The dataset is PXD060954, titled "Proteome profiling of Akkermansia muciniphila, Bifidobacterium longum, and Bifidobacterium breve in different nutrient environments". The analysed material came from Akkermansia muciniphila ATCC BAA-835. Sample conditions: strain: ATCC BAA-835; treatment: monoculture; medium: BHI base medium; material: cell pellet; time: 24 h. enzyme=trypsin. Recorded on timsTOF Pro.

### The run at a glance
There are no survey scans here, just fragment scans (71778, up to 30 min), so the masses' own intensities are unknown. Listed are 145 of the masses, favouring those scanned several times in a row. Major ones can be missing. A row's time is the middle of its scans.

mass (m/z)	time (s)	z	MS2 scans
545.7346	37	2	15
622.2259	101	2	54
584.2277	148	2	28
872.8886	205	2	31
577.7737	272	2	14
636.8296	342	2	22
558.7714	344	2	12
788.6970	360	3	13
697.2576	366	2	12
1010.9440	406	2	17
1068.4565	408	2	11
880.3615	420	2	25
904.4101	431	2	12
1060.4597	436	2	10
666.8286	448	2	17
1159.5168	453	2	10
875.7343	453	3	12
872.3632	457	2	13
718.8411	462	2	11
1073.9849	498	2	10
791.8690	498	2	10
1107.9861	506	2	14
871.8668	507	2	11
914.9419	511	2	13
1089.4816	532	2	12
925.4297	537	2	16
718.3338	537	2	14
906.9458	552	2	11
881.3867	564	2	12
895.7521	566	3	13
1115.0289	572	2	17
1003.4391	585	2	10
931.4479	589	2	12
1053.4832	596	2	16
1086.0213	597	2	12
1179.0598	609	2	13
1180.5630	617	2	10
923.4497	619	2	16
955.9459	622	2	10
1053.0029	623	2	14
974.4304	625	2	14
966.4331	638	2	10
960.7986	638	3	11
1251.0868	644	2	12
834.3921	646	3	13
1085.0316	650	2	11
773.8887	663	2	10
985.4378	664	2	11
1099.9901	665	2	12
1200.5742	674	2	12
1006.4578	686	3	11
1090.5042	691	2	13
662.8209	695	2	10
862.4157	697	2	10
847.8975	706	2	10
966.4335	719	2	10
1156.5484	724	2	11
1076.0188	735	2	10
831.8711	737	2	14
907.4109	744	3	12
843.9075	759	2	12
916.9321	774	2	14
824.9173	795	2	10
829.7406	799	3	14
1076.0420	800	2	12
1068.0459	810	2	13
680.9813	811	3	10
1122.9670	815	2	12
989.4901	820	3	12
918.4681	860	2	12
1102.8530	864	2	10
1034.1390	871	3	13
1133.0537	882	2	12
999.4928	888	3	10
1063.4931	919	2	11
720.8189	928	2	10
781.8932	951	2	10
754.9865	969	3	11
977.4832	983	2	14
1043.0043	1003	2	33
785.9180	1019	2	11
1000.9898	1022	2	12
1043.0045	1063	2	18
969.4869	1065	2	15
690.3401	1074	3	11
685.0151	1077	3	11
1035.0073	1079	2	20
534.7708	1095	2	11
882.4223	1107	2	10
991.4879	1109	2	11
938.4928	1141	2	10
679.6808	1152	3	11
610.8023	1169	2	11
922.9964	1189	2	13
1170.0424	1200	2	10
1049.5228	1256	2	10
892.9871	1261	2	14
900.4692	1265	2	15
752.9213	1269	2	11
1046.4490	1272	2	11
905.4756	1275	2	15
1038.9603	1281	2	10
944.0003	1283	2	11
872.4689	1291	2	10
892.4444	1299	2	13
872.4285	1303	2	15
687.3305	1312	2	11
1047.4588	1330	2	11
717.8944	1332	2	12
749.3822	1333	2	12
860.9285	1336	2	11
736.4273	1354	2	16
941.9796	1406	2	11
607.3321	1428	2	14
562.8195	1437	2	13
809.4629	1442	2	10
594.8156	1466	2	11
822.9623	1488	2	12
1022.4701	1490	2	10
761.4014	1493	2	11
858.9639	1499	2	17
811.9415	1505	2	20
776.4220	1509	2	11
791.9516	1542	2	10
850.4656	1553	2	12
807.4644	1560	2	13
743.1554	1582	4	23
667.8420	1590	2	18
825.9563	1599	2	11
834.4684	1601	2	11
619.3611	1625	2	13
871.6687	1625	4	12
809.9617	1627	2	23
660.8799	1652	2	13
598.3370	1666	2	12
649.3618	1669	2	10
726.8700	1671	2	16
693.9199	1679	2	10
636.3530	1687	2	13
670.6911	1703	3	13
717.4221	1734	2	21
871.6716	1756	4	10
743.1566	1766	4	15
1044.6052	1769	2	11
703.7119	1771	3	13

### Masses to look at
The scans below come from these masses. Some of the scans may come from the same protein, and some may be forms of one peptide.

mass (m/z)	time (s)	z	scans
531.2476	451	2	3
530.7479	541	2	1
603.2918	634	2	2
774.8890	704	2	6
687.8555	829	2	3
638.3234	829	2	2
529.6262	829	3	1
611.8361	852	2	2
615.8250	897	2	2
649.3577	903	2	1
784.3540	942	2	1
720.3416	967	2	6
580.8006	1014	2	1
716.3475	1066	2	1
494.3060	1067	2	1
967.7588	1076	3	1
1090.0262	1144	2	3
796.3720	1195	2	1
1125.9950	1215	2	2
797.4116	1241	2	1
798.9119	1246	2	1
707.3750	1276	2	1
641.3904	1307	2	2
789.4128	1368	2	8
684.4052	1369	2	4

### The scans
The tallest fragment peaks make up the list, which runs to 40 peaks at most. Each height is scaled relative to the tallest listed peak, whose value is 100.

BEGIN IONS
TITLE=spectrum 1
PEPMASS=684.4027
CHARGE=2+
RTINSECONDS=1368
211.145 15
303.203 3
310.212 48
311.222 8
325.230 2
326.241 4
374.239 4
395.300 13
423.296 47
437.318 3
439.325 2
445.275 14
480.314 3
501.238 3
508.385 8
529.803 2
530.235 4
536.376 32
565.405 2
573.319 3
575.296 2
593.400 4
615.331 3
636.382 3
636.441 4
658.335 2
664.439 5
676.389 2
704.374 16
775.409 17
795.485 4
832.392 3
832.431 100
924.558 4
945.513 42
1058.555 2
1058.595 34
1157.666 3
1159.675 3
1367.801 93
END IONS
Peak labels: y3 303.20 | y4 374.24 | y5 445.28 | y7 704.37 | y8 775.41 | y9 832.43 | y10 945.51 | y11 1058.60 | y11²⁺ 529.80 | y12 1157.67 | b2 211.15 | b3 310.21 | b4 423.30 | b5 536.38 | b6 593.40 | b7 664.44 | b8 795.49 | a4 395.30 | a5 508.39 | a6 565.41 | a7 636.44 | parent 1367.80 | int LVL 326.24 | int LVLL 439.33
Potential peptides:
* PLVLLGAMQAAGVK [0.99]

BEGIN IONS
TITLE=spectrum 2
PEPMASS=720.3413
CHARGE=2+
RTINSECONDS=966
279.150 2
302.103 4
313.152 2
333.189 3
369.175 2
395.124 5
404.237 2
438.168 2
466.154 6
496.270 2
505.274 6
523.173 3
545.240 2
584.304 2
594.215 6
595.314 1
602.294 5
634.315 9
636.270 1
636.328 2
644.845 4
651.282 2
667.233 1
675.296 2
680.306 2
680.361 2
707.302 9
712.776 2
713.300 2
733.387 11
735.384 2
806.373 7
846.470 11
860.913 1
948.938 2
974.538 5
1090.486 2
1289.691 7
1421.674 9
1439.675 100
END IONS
Peak labels: y2 333.19 | y3 404.24 | y4 505.27 | y5 634.32 | y6 733.39 | y7 846.47 | y9 974.54 | y12²⁺ 644.85 | b3 395.12 | b4 466.15 | b5 523.17 | b6 594.22 | b7 707.30 | b8 806.37 | y12-NH3²⁺ 636.33 | b11-NH3 1090.49 | b11-H2O²⁺ 545.24 | parent 1439.68
Potential peptides:
* C(triox)KDAGAIVETAWK [0.90]

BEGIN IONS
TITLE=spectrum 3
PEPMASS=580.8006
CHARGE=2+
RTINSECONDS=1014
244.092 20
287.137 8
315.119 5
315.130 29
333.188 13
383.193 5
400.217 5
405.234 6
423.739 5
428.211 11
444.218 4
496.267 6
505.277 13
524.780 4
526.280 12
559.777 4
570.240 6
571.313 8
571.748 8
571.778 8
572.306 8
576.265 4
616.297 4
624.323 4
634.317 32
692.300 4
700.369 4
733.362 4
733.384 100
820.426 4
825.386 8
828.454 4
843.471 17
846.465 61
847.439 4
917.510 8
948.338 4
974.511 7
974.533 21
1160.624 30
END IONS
Against scan 2, the neutral mass is about 279.08 Da lighter. The peaks in common include that scan's y2, y4, y5, y6, y7 and y9. Shifted by that mass: that scan's b5 to 244.09 (b3 here), b6 to 315.13 (b4 here), b7 to 428.21 (b5 here).
Peak labels: y2 333.19 | y4 505.28 | y5 634.32 | y6 733.38 | y7 846.47 | y7²⁺ 423.74 | y8 917.51 | y9 974.53 | b3 244.09 | b4 315.13 | b5 428.21 | y7-H2O 828.45 | a4 287.14 | a5 400.22
Potential peptides:
* DAGAIVETAWK [0.99]

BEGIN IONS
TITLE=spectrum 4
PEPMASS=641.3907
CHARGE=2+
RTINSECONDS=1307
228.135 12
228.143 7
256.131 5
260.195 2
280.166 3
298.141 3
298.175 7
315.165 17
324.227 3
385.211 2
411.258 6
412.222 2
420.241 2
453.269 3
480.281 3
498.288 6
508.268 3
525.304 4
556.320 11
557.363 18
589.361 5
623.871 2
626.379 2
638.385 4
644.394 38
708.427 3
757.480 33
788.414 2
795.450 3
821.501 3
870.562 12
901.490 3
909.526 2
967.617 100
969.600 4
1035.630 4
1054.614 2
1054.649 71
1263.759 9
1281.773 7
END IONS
Peak labels: y2 260.20 | y5 557.36 | y6 644.39 | y7 757.48 | y8 870.56 | y9 967.62 | y10 1054.65 | b2 228.14 | b3 315.17 | b4 412.22 | b5 525.30 | b6 638.39 | y6-H2O 626.38 | b3-NH3 298.14 | b5-NH3 508.27 | parent 1281.77 | int ISP-H2O 280.17 | int ISP 298.18 | int PLI 324.23 | int ISPL 411.26
Potential peptides:
* NISPLISPSLLK [0.99]

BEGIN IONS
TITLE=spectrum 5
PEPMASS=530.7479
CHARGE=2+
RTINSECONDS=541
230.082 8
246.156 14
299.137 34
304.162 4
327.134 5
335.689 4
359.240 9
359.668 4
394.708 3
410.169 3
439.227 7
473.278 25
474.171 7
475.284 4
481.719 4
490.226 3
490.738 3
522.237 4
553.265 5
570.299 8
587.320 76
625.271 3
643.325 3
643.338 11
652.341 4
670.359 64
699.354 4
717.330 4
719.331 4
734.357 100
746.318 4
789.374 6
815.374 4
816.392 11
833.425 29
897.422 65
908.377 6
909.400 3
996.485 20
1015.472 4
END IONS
Peak labels: y2 246.16 | y3 359.24 | y4 473.28 | y5 587.32 | y6 734.36 | y7 897.42 | b2 327.13 | b3 474.17 | y5-NH3 570.30 | y6-CH4SO 670.36 | y6-NH3 717.33 | y7-CH4SO 833.43 | b3-CH4SO 410.17 | a2 299.14 | parent-NH3²⁺ 522.24
Potential peptides:
* YYM(ox)NNIAR [0.99]

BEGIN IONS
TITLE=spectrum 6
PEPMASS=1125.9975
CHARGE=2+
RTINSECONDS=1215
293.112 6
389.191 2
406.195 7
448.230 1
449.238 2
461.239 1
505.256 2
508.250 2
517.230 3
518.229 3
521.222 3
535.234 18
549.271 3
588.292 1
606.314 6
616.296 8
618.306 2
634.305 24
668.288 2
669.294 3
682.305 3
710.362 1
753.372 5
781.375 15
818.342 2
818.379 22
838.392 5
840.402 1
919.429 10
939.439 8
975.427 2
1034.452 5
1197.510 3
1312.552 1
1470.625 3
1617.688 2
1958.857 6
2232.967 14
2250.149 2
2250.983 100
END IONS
Peak labels: y3 448.23 | y4 549.27 | y7 818.38 | y8 919.43 | y9 1034.45 | y10 1197.51 | y11 1312.55 | y13 1470.63 | y14 1617.69 | y17 1958.86 | b2 293.11 | b3 406.20 | b4 535.23 | b5 634.31 | b6 781.38 | b7 838.39 | b8 939.44 | y5-H2O 588.29 | b4-H2O 517.23 | b5-H2O 616.30 | a5 606.31 | parent 2250.98
Potential peptides:
* EYIEVFGTDYDTPDGTC(cam)IR [0.99]

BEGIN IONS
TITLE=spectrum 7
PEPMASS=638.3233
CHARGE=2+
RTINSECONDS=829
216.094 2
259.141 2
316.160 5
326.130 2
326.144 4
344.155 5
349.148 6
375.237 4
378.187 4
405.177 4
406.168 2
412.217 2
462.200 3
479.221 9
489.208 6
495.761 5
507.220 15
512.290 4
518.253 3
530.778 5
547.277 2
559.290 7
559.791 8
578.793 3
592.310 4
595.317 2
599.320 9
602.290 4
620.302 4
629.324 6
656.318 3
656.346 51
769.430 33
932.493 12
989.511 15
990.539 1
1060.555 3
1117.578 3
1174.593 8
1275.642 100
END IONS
Peak labels: y3 375.24 | y4 512.29 | y5 599.32 | y6 656.35 | y7 769.43 | y8 932.49 | y9 989.51 | y10 1060.56 | y10²⁺ 530.78 | y11 1117.58 | y11²⁺ 559.29 | y12 1174.59 | b3 216.09 | b5 344.16 | b6 507.22 | b7 620.30 | y12-H2O²⁺ 578.79 | b5-H2O 326.14 | b6-H2O 489.21 | b7-H2O 602.29 | a5 316.16 | a6 479.22 | a7 592.31 | parent-H2O²⁺ 629.32 | parent 1275.64 | int GAGY 349.15 | y11²⁺ isotope 559.79
Potential peptides:
* TGGAGYIGSHTVR [0.99]

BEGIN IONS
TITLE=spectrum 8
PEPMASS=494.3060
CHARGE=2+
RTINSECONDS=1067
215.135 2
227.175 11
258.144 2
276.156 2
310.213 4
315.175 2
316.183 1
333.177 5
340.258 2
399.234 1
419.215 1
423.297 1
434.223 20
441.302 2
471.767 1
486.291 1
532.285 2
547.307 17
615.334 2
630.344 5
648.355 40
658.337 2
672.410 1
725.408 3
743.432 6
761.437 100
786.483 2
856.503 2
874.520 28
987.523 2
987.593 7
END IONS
Peak labels: y2 276.16 | y3 333.18 | y4 434.22 | y5 547.31 | y6 648.36 | y7 761.44 | y8 874.52 | b2 227.18 | b3 340.26 | b4 441.30 | y2-H2O 258.14 | y6-H2O 630.34 | y7-H2O 743.43 | y8-H2O 856.50 | b4-H2O 423.30 | int TLT 316.18
Potential peptides:
* ILLTLTGEK [0.99]

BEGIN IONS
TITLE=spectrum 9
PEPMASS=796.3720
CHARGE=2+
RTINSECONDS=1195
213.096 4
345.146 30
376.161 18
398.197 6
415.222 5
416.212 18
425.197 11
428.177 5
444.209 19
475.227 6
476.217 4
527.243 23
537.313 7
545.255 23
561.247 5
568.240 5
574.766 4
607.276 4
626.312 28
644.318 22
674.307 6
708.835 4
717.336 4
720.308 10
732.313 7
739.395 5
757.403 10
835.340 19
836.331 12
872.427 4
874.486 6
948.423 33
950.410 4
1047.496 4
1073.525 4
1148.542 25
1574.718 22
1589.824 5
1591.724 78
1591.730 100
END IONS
Peak labels: y2 213.10 | y3 376.16 | y4 475.23 | y6 720.31 | y7 835.34 | y8 948.42 | y9 1047.50 | y10 1148.54 | y10²⁺ 574.77 | y13²⁺ 717.34 | b4 345.15 | b5 444.21 | b6 545.26 | b7 644.32 | b8 757.40 | b9 872.43 | y13-NH3²⁺ 708.84 | b6-H2O 527.24 | b7-H2O 626.31 | b8-H2O 739.40 | a5 416.21 | parent 1591.73
Potential peptides:
* TGADVTVLDNMVYGH [0.99]

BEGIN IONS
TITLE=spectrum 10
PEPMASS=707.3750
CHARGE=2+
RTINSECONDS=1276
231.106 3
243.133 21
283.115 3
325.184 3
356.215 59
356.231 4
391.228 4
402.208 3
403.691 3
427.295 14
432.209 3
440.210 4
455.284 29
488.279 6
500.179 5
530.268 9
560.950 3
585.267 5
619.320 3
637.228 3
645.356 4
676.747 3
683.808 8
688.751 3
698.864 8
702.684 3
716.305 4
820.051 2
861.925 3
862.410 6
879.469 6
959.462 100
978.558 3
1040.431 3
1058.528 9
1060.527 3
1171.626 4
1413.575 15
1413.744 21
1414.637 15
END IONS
Peak labels: no ion series assigned
Potential peptides: no reliable match

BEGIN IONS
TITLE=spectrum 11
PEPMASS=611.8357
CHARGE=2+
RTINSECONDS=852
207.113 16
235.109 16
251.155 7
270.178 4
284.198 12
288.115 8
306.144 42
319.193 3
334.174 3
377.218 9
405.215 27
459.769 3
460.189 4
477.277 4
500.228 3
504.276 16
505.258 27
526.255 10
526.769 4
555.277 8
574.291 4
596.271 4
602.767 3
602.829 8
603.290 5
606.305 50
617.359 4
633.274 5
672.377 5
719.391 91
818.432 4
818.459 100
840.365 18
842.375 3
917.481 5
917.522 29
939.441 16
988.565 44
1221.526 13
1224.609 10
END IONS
Peak labels: y3 319.19 | y5 505.26 | y6 606.31 | y7 719.39 | y8 818.46 | y9 917.52 | y10 988.57 | b2 235.11 | b3 306.14 | b4 405.22 | b5 504.28 | b6 617.36 | a2 207.11 | a4 377.22 | parent-H2O²⁺ 602.83 | int AVV 270.18 | int TGE 288.12 | int YAV 334.17
Potential peptides:
* AYAVVITGETAK [0.99]

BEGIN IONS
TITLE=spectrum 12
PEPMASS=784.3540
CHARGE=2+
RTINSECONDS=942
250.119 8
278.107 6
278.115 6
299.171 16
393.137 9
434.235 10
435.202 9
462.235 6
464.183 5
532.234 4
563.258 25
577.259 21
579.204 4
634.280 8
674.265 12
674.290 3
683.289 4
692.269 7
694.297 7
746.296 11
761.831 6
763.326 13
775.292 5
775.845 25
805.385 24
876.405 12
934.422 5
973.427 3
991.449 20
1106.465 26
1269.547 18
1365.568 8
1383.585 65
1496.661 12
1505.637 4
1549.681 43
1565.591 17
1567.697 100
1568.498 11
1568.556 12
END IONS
Peak labels: y3 435.20 | y4 563.26 | y6 805.39 | y7 934.42 | y8 991.45 | y9 1106.47 | y10 1269.55 | y11 1383.59 | y12 1496.66 | b3 299.17 | b4 462.24 | b5 577.26 | b6 634.28 | b7 763.33 | b8 876.41 | y5-H2O 674.29 | y8-H2O 973.43 | y11-H2O 1365.57 | y11-H2O²⁺ 683.29 | b7-NH3 746.30 | a4 434.24 | parent-NH3²⁺ 775.85 | parent 1567.70 | int NY-CO 250.12 | int NY 278.12 | int NYD 393.14
Potential peptides:
* ALNYDGEIEQMER [0.99]

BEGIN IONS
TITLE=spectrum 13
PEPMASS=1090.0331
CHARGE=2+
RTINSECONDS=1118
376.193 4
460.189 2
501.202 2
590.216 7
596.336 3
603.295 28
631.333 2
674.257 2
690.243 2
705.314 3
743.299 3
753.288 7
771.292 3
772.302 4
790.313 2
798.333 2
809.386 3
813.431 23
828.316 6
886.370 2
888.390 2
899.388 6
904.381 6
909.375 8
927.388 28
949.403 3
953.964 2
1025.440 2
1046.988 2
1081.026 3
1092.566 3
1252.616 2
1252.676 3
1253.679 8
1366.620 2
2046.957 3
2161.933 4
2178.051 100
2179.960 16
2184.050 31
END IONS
Peak labels: y5 603.30 | y7 813.43 | y11 1252.68 | b7 771.29 | b8 828.32 | b9 927.39 | b13 1366.62 | b6-H2O 590.22 | b7-H2O 753.29 | b9-H2O 909.38 | a7 743.30 | a9 899.39 | parent-H2O²⁺ 1081.03
Potential peptides:
* SSTC(cam)ATYGVPTQIPIPETEK [0.90]

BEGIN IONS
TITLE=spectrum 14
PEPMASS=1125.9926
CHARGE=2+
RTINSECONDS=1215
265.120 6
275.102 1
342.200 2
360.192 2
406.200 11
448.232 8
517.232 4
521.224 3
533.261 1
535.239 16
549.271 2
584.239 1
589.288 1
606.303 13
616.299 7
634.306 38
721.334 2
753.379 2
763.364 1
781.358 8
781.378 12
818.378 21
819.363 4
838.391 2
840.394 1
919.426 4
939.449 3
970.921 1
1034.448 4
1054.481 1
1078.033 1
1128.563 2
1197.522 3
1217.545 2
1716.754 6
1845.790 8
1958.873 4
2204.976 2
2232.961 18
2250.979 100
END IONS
The same precursor as scan 6 and at about the same time. Recurring here: that scan's b8, y3, y4, y7, y8, y9, y10 and y17.
Peak labels: y3 448.23 | y4 549.27 | y5 606.30 | y6 721.33 | y7 818.38 | y8 919.43 | y9 1034.45 | y10 1197.52 | y15 1716.75 | y16 1845.79 | y17 1958.87 | b3 406.20 | b4 535.24 | b5 634.31 | b6 781.38 | b7 838.39 | b8 939.45 | b9 1054.48 | b10 1217.55 | y17-H2O²⁺ 970.92 | b2-H2O 275.10 | b4-H2O 517.23 | b5-H2O 616.30 | b6-H2O 763.36 | a2 265.12 | a6 753.38 | parent 2250.98 | int IEV 342.20
Potential peptides:
* EYIEVFGTDYDTPDGTC(cam)IR [0.99]

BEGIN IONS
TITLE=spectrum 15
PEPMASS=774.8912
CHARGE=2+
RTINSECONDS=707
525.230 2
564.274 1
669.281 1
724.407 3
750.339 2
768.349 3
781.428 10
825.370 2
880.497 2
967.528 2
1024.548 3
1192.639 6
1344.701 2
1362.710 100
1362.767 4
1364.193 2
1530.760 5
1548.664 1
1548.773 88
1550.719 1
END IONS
Peak labels: no ion series assigned
Potential peptides: unassigned

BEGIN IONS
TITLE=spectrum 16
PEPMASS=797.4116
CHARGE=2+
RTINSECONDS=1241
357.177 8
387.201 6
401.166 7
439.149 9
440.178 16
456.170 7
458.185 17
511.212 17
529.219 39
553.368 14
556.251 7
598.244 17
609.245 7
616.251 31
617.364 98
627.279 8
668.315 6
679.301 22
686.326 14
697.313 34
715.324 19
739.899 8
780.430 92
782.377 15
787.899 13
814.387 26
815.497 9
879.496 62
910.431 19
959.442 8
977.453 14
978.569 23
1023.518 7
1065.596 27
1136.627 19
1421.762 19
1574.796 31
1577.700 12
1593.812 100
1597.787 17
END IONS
Peak labels: y5 617.36 | y6 780.43 | y7 879.50 | y8 978.57 | y9 1065.60 | y10 1136.63 | y13 1421.76 | b5 458.19 | b6 529.22 | b7 616.25 | b8 715.32 | b9 814.39 | b10 977.45 | y5-CH4SO 553.37 | y7-CH4SO 815.50 | b5-H2O 440.18 | b6-H2O 511.21 | b7-H2O 598.24 | b8-H2O 697.31 | b10-H2O 959.44 | parent 1593.81 | int LGDA 357.18 | int DLGD 401.17
Potential peptides:
* GDLGDASVVYPLLM(ox)K [0.99]

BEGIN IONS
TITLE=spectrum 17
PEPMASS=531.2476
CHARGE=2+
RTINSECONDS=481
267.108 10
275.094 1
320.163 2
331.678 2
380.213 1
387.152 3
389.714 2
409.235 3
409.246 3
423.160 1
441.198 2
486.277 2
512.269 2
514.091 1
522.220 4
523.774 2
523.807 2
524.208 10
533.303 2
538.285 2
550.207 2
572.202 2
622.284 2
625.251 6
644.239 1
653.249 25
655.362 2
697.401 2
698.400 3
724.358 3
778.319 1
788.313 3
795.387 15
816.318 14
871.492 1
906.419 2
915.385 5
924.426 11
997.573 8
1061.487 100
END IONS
Peak labels: no ion series assigned
Potential peptides: none found

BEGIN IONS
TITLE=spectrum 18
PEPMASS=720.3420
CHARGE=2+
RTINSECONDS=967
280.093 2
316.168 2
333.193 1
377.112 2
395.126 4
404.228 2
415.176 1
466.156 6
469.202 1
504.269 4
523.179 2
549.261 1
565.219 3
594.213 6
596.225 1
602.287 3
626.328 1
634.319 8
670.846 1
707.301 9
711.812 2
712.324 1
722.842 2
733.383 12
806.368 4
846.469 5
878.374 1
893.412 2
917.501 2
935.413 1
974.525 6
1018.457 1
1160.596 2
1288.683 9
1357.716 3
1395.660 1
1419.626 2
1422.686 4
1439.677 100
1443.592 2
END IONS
Same precursor as scan 2 and at about the same time. Recurring here: that scan's b7, b8, y2, y3, y5, y6, y7 and y9.
Peak labels: y2 333.19 | y3 404.23 | y5 634.32 | y6 733.38 | y7 846.47 | y8 917.50 | y9 974.53 | y11 1160.60 | y12 1288.68 | b2 280.09 | b3 395.13 | b4 466.16 | b5 523.18 | b6 594.21 | b7 707.30 | b8 806.37 | b9 935.41 | y2-NH3 316.17 | b3-H2O 377.11 | b10-H2O 1018.46 | parent 1439.68
Potential peptides:
* C(triox)KDAGAIVETAWK [0.90]

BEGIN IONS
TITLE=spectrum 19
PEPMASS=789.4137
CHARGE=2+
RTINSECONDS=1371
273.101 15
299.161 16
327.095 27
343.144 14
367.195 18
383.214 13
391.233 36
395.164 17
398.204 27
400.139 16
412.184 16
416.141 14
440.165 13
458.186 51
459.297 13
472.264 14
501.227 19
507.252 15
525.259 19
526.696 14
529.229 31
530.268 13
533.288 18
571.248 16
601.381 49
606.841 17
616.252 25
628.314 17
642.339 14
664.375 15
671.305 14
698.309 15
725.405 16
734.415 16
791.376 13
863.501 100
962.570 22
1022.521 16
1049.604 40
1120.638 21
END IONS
Relative to scan 16, the neutral mass is about 16.00 Da lighter. The peaks in common include that scan's b5, b6 and b7. Moved by the same mass: scan 16's y5 to 601.38, y7 to 863.50, y8 to 962.57, y9 to 1049.60, y10 to 1120.64.
Peak labels: y3 391.23 | y5 601.38 | y7 863.50 | y8 962.57 | y9 1049.60 | y10 1120.64 | b5 458.19 | b6 529.23 | b7 616.25 | a6 501.23
Potential peptides:
* GDLGDASVVYPLLMK [0.90]

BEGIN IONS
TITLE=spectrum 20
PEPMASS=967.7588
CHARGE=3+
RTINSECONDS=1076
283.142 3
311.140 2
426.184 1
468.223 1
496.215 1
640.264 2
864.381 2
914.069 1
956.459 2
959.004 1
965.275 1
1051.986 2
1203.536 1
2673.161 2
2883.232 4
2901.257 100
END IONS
Peak labels: y22²⁺ 1203.54 | y24³⁺ 864.38 | b2 311.14 | b4 496.22 | b6 640.26 | a2 283.14 | a4 468.22 | parent 2901.26
Potential peptides:
* YFNASGC(cam)SEDGLIGEDHEPETHLIPN [0.60]

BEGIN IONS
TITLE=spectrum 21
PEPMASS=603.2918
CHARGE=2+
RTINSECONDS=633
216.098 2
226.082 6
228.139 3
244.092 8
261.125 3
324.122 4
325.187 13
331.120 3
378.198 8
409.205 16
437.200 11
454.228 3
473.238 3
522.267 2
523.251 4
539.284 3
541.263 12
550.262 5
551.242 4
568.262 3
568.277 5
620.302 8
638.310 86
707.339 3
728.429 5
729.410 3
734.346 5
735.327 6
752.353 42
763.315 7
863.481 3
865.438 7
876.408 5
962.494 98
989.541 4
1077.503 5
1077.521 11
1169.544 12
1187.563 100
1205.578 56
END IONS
Peak labels: y4 378.20 | y5 541.26 | y6 638.31 | y7 752.35 | y8 865.44 | y9 962.49 | y10 1077.52 | b2 244.09 | b4 454.23 | b5 568.28 | y5-H2O 523.25 | y6-H2O 620.30 | y7-H2O 734.35 | y7-NH3 735.33 | y9-NH3²⁺ 473.24 | b2-H2O 226.08 | b3-NH3 324.12 | b4-NH3 437.20 | b5-H2O 550.26 | b5-NH3 551.24 | a2 216.10 | parent 1205.58 | int PIN 325.19
Potential peptides:
* QDPINPYGSSK [0.99]

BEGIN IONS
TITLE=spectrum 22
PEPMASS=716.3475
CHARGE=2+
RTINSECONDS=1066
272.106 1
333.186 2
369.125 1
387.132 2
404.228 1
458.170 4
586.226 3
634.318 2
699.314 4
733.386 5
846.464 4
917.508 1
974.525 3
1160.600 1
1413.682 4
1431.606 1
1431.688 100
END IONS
Against scan 2, this peptide measures about 7.99 Da lighter. The peaks in common include that scan's y3, y5, y6, y7 and y9. Shifted by that mass: scan 2's b3 to 387.13, b4 to 458.17, b6 to 586.23, b7 to 699.31.
Peak labels: y3 404.23 | y5 634.32 | y6 733.39 | y7 846.46 | y8 917.51 | y9 974.53 | y11 1160.60 | b2 272.11 | b3 387.13 | b4 458.17 | b6 586.23 | b7 699.31 | b3-H2O 369.13 | parent 1431.69
Potential peptides:
* C(pyrocam)KDAGAIVETAWK [0.75]

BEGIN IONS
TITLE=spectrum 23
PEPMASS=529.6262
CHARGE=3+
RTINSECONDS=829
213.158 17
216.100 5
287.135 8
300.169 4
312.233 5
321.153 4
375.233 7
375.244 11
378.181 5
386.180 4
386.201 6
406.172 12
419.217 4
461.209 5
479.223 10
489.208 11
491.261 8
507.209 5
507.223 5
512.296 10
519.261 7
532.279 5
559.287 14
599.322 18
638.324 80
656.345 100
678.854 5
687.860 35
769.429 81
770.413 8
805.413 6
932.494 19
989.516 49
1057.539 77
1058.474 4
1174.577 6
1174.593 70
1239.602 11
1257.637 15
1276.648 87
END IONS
Relative to scan 7, the neutral mass is about 311.22 Da heavier. The peaks in common include scan 7's y4, y5, y6, y7, y8, y9, y11²⁺ and y12.
Peak labels: y3 375.23 | y4 512.30 | y5 599.32 | y5²⁺ 300.17 | y6 656.35 | y7 769.43 | y8 932.49 | y9 989.52 | y11²⁺ 559.29 | y12 1174.59 | y13²⁺ 638.32 | y14²⁺ 687.86 | b2 213.16 | b3 312.23 | y13-H2O 1257.64 | y14-H2O²⁺ 678.85 | int TGG 216.10 | int TGGA 287.14
Potential peptides:
* VLVTGGAGYIGSHTVR [0.99]

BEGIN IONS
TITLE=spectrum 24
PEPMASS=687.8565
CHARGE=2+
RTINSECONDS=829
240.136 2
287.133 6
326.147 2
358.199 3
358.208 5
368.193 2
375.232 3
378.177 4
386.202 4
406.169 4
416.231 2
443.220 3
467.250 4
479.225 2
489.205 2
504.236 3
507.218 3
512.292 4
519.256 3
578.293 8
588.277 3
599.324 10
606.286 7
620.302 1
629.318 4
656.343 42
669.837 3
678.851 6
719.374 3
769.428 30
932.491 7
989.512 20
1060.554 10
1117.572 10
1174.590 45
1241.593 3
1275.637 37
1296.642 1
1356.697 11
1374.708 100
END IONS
Against scan 7, the neutral mass is about 99.07 Da heavier. Shared peaks include scan 7's y5, y6, y7, y8, y9, y10, y11 and y12. Moved by the same mass: that scan's b5 to 443.22 (b6 here), b6 to 606.29 (b7 here), b7 to 719.37 (b8 here).
Peak labels: y3 375.23 | y4 512.29 | y5 599.32 | y6 656.34 | y7 769.43 | y8 932.49 | y9 989.51 | y10 1060.55 | y11 1117.57 | y12 1174.59 | y13 1275.64 | b5 386.20 | b6 443.22 | b7 606.29 | b8 719.37 | y3-NH3 358.21 | y13-H2O²⁺ 629.32 | b3-H2O 240.14 | b5-H2O 368.19 | b7-H2O 588.28 | a7 578.29 | parent-H2O²⁺ 678.85 | parent 1374.71 | int TGGA 287.13 | int SHT 326.15
Potential peptides:
* VTGGAGYIGSHTVR [0.99]

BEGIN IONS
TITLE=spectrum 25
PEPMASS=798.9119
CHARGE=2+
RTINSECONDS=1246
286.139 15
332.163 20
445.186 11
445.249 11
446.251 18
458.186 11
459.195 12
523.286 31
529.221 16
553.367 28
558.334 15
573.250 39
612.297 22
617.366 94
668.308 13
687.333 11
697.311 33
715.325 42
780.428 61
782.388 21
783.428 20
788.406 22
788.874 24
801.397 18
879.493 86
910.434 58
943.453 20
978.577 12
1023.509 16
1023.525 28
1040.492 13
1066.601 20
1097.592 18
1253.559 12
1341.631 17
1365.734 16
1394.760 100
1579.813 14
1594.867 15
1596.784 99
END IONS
Peak labels: y5 617.37 | y6 780.43 | y7 879.49 | y8 978.58 | b3 286.14 | b5 458.19 | b6 529.22 | b8 715.33 | y5-CH4SO 553.37 | b8-H2O 697.31 | parent-H2O²⁺ 788.41
Potential peptides:
* GDLGDASVVYPLLM(ox)K at M+3 [0.95]

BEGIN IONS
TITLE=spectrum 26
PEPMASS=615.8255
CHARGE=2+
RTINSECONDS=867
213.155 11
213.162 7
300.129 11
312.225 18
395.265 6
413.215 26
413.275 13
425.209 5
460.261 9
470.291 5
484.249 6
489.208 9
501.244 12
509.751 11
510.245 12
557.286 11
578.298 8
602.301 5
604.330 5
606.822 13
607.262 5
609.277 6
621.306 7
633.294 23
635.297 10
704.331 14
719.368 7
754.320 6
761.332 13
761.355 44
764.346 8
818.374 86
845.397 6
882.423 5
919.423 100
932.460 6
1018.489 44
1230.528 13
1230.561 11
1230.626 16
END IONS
Compared with scan 23, this peptide measures about 356.22 Da lighter. Shared peaks include that scan's b2 and b3. Shifted by that mass, divided by the ion's charge: that scan's y6 to 300.13 (y3 here), y7 to 413.22 (y4 here), y9 to 633.29 (y6 here), y12 to 818.37 (y9 here), y14²⁺ to 509.75 (y11²⁺ here).
Peak labels: y3 300.13 | y4 413.22 | y6 633.29 | y7 704.33 | y8 761.36 | y9 818.37 | y10 919.42 | y11 1018.49 | y11²⁺ 509.75 | b2 213.16 | b3 312.23 | b4 413.28 | b5 470.29 | y12-H2O²⁺ 557.29 | b4-H2O 395.27 | parent-H2O²⁺ 606.82
Potential peptides:
* VLVTGGAGYIGSH [0.99]

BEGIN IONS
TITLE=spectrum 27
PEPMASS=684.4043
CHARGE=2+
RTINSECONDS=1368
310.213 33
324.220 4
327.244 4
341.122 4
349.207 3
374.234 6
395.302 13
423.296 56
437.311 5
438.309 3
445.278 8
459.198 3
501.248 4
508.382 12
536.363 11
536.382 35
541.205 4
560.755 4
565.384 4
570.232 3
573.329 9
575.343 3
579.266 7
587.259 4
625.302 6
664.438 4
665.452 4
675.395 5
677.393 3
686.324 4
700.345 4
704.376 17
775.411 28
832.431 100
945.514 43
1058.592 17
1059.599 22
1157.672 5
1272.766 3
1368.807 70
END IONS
Same precursor as scan 1 and at about the same time. Shared peaks include that scan's y4, y5, y7, y8, y9, y10, y11 and y12.
Peak labels: y4 374.23 | y5 445.28 | y6 573.33 | y7 704.38 | y8 775.41 | y9 832.43 | y10 945.51 | y11 1058.59 | y12 1157.67 | b3 310.21 | b4 423.30 | b5 536.38 | b7 664.44 | a4 395.30 | a5 508.38 | parent-H2O²⁺ 675.40 | y11 isotope 1059.60
Potential peptides:
* PLVLLGAMQAAGVK [0.99]

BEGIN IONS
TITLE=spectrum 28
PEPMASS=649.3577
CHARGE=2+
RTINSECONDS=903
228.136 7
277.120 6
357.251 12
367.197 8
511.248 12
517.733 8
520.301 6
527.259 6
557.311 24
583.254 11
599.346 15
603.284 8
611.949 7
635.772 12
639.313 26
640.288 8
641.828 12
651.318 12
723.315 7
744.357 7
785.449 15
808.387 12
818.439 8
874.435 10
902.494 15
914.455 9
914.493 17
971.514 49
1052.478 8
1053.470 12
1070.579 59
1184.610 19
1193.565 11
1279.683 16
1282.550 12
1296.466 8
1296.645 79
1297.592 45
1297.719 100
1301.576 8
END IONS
Peak labels: y3 357.25 | y5 599.35 | y7 785.45 | y8 914.49 | y9 971.51 | y10 1070.58 | y11 1184.61 | b2 228.14 | b4-NH3 367.20
Potential peptides:
* INVGESVQNPLK [0.99]

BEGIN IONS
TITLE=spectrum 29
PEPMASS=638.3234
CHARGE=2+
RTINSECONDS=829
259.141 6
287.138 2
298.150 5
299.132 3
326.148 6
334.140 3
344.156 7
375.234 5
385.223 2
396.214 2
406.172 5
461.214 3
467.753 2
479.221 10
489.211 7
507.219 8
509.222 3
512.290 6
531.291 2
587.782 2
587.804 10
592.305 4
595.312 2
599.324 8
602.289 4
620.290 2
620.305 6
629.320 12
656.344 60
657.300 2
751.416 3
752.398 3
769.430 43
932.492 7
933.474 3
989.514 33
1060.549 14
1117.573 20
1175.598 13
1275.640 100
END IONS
Same precursor as scan 7 and at about the same time. Recurring here: scan 7's y4, y5, y6, y7, y8, y9, y10 and y11.
Peak labels: y3 375.23 | y4 512.29 | y5 599.32 | y6 656.34 | y7 769.43 | y7²⁺ 385.22 | y8 932.49 | y9 989.51 | y10 1060.55 | y11 1117.57 | y12²⁺ 587.80 | b4 287.14 | b5 344.16 | b6 507.22 | b7 620.31 | y7-H2O 751.42 | y7-NH3 752.40 | b5-H2O 326.15 | b6-H2O 489.21 | b7-H2O 602.29 | a4 259.14 | a6 479.22 | a7 592.31 | parent-H2O²⁺ 629.32 | parent 1275.64
Potential peptides:
* TGGAGYIGSHTVR [0.99]

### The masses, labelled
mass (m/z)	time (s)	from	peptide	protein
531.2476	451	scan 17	not assigned	-
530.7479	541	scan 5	YYM(ox)NNIAR	UDP-glucose 4-epimerase (B2UR66)
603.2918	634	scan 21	QDPINPYGSSK	UDP-glucose 4-epimerase (B2UR66)
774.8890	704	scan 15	not assigned	-
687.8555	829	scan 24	VTGGAGYIGSHTVR	UDP-glucose 4-epimerase (B2UR66)
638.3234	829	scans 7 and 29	TGGAGYIGSHTVR	UDP-glucose 4-epimerase (B2UR66)
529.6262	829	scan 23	VLVTGGAGYIGSHTVR	UDP-glucose 4-epimerase (B2UR66)
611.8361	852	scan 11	AYAVVITGETAK	RbsD or FucU transport (B2UPN2)
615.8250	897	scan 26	VLVTGGAGYIGSH	UDP-glucose 4-epimerase (B2UR66)
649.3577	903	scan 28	INVGESVQNPLK	UDP-glucose 4-epimerase (B2UR66)
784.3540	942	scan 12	ALNYDGEIEQMER	RbsD or FucU transport (B2UPN2)
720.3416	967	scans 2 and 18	C(triox)KDAGAIVETAWK	UDP-glucose 4-epimerase (B2UR66)
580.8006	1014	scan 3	DAGAIVETAWK	UDP-glucose 4-epimerase (B2UR66)
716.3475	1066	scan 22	C(pyrocam)KDAGAIVETAWK (uncertain)	UDP-glucose 4-epimerase (B2UR66), if the peptide is right
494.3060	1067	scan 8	ILLTLTGEK	UDP-glucose 4-epimerase (B2UR66)
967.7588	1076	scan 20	YFNASGC(cam)SEDGLIGEDHEPETHLIPN (uncertain)	UDP-glucose 4-epimerase (B2UR66), if the peptide is right
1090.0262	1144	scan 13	SSTC(cam)ATYGVPTQIPIPETEK	UDP-glucose 4-epimerase (B2UR66)
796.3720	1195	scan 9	TGADVTVLDNMVYGH	UDP-glucose 4-epimerase (B2UR66)
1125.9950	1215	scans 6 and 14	EYIEVFGTDYDTPDGTC(cam)IR	UDP-glucose 4-epimerase (B2UR66)
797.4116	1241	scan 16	GDLGDASVVYPLLM(ox)K	UDP-glucose 4-epimerase (B2UR66)
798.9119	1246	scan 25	GDLGDASVVYPLLM(ox)K at M+3	UDP-glucose 4-epimerase (B2UR66)
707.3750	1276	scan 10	not assigned	-
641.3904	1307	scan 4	NISPLISPSLLK	RbsD or FucU transport (B2UPN2)
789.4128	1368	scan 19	GDLGDASVVYPLLMK	UDP-glucose 4-epimerase (B2UR66)
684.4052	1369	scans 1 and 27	PLVLLGAMQAAGVK	UDP-glucose 4-epimerase (B2UR66)

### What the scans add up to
- Scans 1, 2, 3, 5, 6, 7, 8, 9, 13, 14, 16, 18, 19, 21, 23, 24, 25, 26, 27, 28 and 29: 15 peptides of UDP-glucose 4-epimerase (Amuc_1125, B2UR66). These scans cover residues 3-18, 23-37, 51-65, 78-111, 116-146, 195-222 and 307-319 of its 329 residues. Scans 20 and 22 may belong here too.
- Scans 4, 11 and 12: 3 peptides of RbsD or FucU transport (Amuc_2101, B2UPN2). These scans cover residues 4-15, 92-104 and 114-125 of its 139 residues.